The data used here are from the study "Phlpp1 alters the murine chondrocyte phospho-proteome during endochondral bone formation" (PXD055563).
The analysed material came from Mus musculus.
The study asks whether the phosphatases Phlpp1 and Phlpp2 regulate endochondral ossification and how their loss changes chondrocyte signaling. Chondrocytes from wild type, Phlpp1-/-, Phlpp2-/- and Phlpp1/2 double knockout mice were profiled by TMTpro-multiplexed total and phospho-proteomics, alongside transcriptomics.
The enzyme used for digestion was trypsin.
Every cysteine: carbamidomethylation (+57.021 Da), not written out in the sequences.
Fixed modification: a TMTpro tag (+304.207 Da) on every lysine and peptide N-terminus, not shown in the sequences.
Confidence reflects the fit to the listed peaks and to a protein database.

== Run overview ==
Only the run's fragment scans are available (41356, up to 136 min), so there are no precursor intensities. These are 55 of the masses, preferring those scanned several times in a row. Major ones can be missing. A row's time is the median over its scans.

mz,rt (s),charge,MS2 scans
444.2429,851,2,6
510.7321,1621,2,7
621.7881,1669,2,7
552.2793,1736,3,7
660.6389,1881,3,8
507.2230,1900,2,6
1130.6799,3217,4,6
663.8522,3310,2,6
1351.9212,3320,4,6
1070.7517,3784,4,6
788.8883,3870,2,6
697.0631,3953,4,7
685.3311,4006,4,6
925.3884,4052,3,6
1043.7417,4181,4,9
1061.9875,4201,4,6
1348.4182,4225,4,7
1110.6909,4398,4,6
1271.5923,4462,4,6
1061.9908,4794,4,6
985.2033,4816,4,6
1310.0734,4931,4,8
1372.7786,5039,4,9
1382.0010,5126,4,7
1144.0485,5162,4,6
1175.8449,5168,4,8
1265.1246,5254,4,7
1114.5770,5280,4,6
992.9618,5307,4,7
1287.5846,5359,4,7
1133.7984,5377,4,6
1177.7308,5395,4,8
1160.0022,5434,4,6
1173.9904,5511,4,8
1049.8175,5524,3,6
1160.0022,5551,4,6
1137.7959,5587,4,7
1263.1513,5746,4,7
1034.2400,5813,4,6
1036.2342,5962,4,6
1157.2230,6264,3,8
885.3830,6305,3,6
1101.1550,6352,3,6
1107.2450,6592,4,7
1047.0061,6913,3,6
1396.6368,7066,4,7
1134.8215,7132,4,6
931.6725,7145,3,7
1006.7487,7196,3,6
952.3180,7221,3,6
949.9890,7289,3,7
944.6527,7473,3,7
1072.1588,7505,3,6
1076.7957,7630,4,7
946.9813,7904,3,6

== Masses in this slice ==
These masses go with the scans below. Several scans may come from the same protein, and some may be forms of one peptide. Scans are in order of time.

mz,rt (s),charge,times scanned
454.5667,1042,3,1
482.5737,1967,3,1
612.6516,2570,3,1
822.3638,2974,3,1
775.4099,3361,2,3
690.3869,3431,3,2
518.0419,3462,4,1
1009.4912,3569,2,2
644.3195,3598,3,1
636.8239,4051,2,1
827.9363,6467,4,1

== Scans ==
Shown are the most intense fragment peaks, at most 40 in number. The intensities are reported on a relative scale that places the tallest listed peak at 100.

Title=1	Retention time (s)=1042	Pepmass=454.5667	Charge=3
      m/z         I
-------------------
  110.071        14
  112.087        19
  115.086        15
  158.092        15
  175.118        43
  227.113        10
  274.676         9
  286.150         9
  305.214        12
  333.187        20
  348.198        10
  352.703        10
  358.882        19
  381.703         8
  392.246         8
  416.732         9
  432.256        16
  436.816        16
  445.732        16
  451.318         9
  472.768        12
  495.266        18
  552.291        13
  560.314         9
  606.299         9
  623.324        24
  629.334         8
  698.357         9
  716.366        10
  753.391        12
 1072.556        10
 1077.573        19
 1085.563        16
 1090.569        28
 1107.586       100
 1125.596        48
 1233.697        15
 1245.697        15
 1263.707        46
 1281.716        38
Interpreted peaks:
175.12  y1
333.19  y3
432.26  y4
560.31  y5
392.25  b1
274.68  b2²⁺
158.09  y1-NH3
629.33  y6-H3PO4
716.37  y7-H3PO4
352.70  b4-H3PO4²⁺
416.73  b5-H3PO4²⁺
112.09  immonium R-NH3
305.21  cleaved tag
Putative peptide: SRSS[Phospho]QVGTR 0.80; or SRS[Phospho]SQVGTR 0.20

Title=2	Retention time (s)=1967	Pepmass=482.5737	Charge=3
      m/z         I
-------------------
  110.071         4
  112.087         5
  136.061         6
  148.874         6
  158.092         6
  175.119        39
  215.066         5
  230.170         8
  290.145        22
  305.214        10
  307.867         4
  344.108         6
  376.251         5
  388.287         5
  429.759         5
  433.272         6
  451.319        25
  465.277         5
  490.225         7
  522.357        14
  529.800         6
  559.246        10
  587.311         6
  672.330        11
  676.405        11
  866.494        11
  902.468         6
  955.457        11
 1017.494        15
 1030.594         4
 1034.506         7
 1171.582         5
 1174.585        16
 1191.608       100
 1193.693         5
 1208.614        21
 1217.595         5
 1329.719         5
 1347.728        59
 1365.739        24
Interpreted peaks:
175.12  y1
290.15  y2
490.23  y4
376.25  b1
433.27  b2
676.41  b4
158.09  y1-NH3
559.25  y5-H3PO4
672.33  y6-H3PO4
429.76  b6-H3PO4²⁺
465.28  b7-H3PO4²⁺
529.80  b8-H3PO4²⁺
587.31  b9-H3PO4²⁺
112.09  immonium R-NH3
305.21  cleaved tag
Putative peptide: AGSRLS[Phospho]AEDR 0.99

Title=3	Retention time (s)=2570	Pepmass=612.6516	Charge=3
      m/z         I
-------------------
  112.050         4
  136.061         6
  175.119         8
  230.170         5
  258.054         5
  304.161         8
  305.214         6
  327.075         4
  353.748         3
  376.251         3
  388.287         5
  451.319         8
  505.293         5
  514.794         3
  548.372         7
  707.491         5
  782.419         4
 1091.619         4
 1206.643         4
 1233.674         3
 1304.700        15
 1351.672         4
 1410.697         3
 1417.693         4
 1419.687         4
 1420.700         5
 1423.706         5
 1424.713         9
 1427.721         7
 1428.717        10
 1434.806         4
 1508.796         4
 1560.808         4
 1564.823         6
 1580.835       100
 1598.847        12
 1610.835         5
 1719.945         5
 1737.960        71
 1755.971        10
Interpreted peaks:
175.12  y1
304.16  y2
376.25  b1
505.29  b2
1233.67  y8-H3PO4
1434.81  b8-H3PO4
782.42  b9-H3PO4²⁺
305.21  cleaved tag
Putative peptide: AEVGEKT[Phospho]EER 0.65

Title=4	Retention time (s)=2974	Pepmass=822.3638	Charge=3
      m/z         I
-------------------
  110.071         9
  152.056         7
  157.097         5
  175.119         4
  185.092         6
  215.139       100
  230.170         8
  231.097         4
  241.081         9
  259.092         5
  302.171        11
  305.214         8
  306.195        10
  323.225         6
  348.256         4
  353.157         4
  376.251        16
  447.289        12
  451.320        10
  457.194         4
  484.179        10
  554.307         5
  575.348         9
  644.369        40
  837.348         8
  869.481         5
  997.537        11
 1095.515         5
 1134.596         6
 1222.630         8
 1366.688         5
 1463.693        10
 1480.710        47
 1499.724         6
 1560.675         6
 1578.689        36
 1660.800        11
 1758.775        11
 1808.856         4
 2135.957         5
Interpreted peaks:
215.14  y2
302.17  y3
376.25  b1
447.29  b2
575.35  b3
1095.52  b7
1578.69  b12
644.37  b4-H3PO4
869.48  b6-H3PO4
997.54  b7-H3PO4
1134.60  b8-H3PO4
1480.71  b12-H3PO4
1560.68  b12-H2O
1758.78  b14-H2O
348.26  a1
157.10  internal-SP-CO
185.09  internal-SP
231.10  internal-TE
241.08  internal-EE-H2O
259.09  internal-EE
353.16  internal-QHS
457.19  internal-PTEE
110.07  immonium H
305.21  cleaved tag
Putative peptide: AAQS[Phospho]PQQHSSGDPTEEESPV 0.99

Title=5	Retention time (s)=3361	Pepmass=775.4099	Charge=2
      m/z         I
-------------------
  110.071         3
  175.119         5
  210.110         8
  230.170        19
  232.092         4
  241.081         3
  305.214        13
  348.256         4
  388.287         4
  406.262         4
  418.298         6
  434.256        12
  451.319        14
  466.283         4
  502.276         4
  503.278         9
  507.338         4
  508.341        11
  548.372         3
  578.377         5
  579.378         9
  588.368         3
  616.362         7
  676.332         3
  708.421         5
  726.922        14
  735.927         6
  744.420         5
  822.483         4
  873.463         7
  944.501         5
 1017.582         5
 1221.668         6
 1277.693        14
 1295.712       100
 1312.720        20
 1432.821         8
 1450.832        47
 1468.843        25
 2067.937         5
Interpreted peaks:
451.32  y1
508.34  y2
579.38  y3
708.42  y4
434.26  b1
466.28  y6-H2O²⁺
503.28  b2-H3PO4
616.36  b3-H3PO4
744.42  b4-H3PO4
873.46  b5-H3PO4
944.50  b6-H3PO4
406.26  a1
305.21  cleaved tag
Putative peptide: ES[Phospho]LQEAGK 0.99

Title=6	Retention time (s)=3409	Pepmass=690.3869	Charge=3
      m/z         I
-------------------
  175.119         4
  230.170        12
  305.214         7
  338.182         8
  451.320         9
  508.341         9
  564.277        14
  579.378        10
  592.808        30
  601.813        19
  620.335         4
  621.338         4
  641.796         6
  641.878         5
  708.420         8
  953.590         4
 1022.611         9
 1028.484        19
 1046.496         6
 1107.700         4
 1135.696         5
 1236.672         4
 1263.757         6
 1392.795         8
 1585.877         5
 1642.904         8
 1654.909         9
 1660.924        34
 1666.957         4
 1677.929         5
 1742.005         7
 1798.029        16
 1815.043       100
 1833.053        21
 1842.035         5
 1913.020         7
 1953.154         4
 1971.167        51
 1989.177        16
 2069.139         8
Compared with scan 5, the neutral mass is about 519.33 Da heavier. Recurring here: that scan's y1, y2, y3 and y4. Moved by the same mass: that scan's b1 to 953.59 (b3 here).
Interpreted peaks:
451.32  y1
508.34  y2
579.38  y3
708.42  y4
953.59  b3
1022.61  b4-H3PO4
1135.70  b5-H3PO4
1263.76  b6-H3PO4
1392.80  b7-H3PO4
2069.14  prec
305.21  cleaved tag
Putative peptide: SKES[Phospho]LQEAGK 0.90

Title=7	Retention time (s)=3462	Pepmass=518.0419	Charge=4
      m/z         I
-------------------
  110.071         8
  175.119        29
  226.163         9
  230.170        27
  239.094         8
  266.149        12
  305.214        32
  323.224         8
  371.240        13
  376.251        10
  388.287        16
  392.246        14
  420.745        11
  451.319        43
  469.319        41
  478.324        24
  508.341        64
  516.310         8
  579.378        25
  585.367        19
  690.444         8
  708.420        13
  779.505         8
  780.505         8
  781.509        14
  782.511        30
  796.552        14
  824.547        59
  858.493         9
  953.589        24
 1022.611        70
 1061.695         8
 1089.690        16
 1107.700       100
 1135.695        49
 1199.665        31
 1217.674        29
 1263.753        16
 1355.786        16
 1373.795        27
The same neutral mass as scan 6, in a different charge state. Shared peaks include scan 6's b3, y1, y2, y3 and y4.
Interpreted peaks:
451.32  y1
226.16  y1²⁺
508.34  y2
579.38  y3
708.42  y4
392.25  b1
824.55  b2
953.59  b3
1022.61  b4-H3PO4
1135.70  b5-H3PO4
1263.75  b6-H3PO4
796.55  a2
305.21  cleaved tag
Putative peptide: SKES[Phospho]LQEAGK 0.99

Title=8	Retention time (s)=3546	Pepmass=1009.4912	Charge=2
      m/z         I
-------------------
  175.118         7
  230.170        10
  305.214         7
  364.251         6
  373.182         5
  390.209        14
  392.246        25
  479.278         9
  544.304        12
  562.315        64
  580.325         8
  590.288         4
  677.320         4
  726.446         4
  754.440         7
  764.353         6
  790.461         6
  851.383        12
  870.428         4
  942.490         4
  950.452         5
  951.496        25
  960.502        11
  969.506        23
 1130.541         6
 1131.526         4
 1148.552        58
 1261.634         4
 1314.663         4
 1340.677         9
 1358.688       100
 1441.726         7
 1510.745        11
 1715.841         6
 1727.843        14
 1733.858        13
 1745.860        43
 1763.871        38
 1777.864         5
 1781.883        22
Interpreted peaks:
175.12  y1
390.21  y3
590.29  y5
677.32  y6
764.35  y7
851.38  y8
950.45  y9
1148.55  y11
1261.63  y12
1358.69  y13
392.25  b1
479.28  b2
870.43  b5
373.18  y3-NH3
1130.54  y11-H2O
1131.53  y11-NH3
1340.68  y13-H2O
1441.73  y14-H3PO4
562.32  b3-H3PO4
364.25  a1
960.50  prec-H3PO4²⁺
305.21  cleaved tag
Putative peptide: SST[Phospho]PLPTVSSSAENTR 0.99

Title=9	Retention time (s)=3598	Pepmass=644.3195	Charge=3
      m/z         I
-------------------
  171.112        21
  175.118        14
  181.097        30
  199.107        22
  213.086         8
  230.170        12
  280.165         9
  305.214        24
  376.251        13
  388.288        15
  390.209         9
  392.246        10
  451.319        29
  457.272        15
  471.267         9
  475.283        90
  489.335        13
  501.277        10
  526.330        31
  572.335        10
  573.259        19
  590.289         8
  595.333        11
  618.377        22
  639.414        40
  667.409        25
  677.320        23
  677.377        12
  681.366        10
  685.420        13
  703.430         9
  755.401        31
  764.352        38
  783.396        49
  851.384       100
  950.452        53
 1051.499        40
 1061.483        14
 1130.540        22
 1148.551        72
Relative to scan 8, this peptide measures about 87.03 Da lighter. The peaks in common include that scan's y1, y3, y5, y6, y7, y8, y9 and y11. Moved by the same mass: scan 8's b5 to 783.40 (b4 here).
Interpreted peaks:
175.12  y1
390.21  y3
590.29  y5
677.32  y6
764.35  y7
851.38  y8
950.45  y9
1051.50  y10
1148.55  y11
392.25  b1
573.26  b2
783.40  b4
1130.54  y11-H2O
475.28  b2-H3PO4
572.34  b3-H3PO4
685.42  b4-H3PO4
755.40  a4
171.11  internal-PT-CO
181.10  internal-PT-H2O
199.11  internal-PT
305.21  cleaved tag
Putative peptide: ST[Phospho]PLPTVSSSAENTR 0.95

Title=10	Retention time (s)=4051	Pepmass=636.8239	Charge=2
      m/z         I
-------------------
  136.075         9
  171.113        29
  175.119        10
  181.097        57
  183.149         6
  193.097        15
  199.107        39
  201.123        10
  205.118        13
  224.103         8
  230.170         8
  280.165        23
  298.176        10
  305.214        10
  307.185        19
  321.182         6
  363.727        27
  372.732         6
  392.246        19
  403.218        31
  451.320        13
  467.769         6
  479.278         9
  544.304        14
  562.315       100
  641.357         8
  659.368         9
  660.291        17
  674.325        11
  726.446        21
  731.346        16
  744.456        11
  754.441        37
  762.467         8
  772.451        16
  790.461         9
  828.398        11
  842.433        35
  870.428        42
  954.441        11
Relative to scan 8, the neutral mass is about 745.33 Da lighter. Recurring here: scan 8's b1, b2 and b5. Moved by the same mass: scan 8's y9 to 205.12 (y2 here), y11 to 403.22 (y4 here).
Interpreted peaks:
205.12  y2
403.22  y4
392.25  b1
479.28  b2
660.29  b3
870.43  b5
562.32  b3-H3PO4
659.37  b4-H3PO4
772.45  b5-H3PO4
842.43  a5
280.17  internal-PTV-H2O
298.18  internal-PTV
305.21  cleaved tag
Putative peptide: SST[Phospho]PLPTVS 0.98

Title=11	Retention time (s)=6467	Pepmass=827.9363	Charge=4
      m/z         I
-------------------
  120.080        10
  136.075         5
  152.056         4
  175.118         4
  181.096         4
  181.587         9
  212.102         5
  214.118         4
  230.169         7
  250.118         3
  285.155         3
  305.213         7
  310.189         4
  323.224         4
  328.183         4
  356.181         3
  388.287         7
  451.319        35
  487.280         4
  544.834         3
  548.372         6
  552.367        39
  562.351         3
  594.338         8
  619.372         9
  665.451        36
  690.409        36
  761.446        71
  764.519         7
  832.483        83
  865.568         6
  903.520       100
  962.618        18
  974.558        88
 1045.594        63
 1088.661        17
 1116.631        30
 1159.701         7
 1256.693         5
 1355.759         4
Interpreted peaks:
451.32  y1
552.37  y2
665.45  y3
764.52  y4
865.57  y5
962.62  y6
619.37  b4
690.41  b5
761.45  b6
832.48  b7
903.52  b8
974.56  b9
1045.59  b10
1116.63  b11
1088.66  y8-H3PO4
544.83  y8-H3PO4²⁺
1159.70  y9-H3PO4
1256.69  b13-H2O
1355.76  b14-H2O
214.12  internal-AAA
285.16  internal-AAAA
305.21  cleaved tag
Putative peptide: ATAAAAAAAAAASVASASSSSTAGS[Phospho]PTVLTK 0.99

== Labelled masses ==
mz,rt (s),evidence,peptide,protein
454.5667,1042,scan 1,SRSS[Phospho]QVGTR (site uncertain),Incenp
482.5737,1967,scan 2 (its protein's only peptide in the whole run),AGSRLS[Phospho]AEDR,Stx12 (rests on one peptide)
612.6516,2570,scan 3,AEVGEKT[Phospho]EER (uncertain),"Tmpo, if the peptide is right"
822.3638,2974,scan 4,AAQS[Phospho]PQQHSSGDPTEEESPV,Slc16a1
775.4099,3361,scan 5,ES[Phospho]LQEAGK,Slc16a1
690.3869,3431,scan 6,SKES[Phospho]LQEAGK,Slc16a1
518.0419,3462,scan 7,SKES[Phospho]LQEAGK,Slc16a1
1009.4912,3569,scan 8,SST[Phospho]PLPTVSSSAENTR,Tmpo
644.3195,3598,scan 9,ST[Phospho]PLPTVSSSAENTR,Tmpo
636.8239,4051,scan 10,SST[Phospho]PLPTVS,Tmpo
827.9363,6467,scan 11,ATAAAAAAAAAASVASASSSSTAGS[Phospho]PTVLTK,Incenp

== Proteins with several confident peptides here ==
- Scans 1 and 11: 2 peptides of Inner centromere protein (Incenp, Q9WU62). These scans cover residues 91-99 and 123-153 of its 880 residues.
- Scans 4, 5, 6 and 7: 3 peptides of Monocarboxylate transporter 1 (Slc16a1, P53986). These scans cover residues 210-219 and 474-493 of its 493 residues.
- Scans 8, 9 and 10: 3 peptides of Lamina-associated polypeptide 2, isoforms beta/delta/epsilon/gamma (Tmpo, Q61029). These scans cover residues 157-172 of its 452 residues. Scan 3 may belong here too.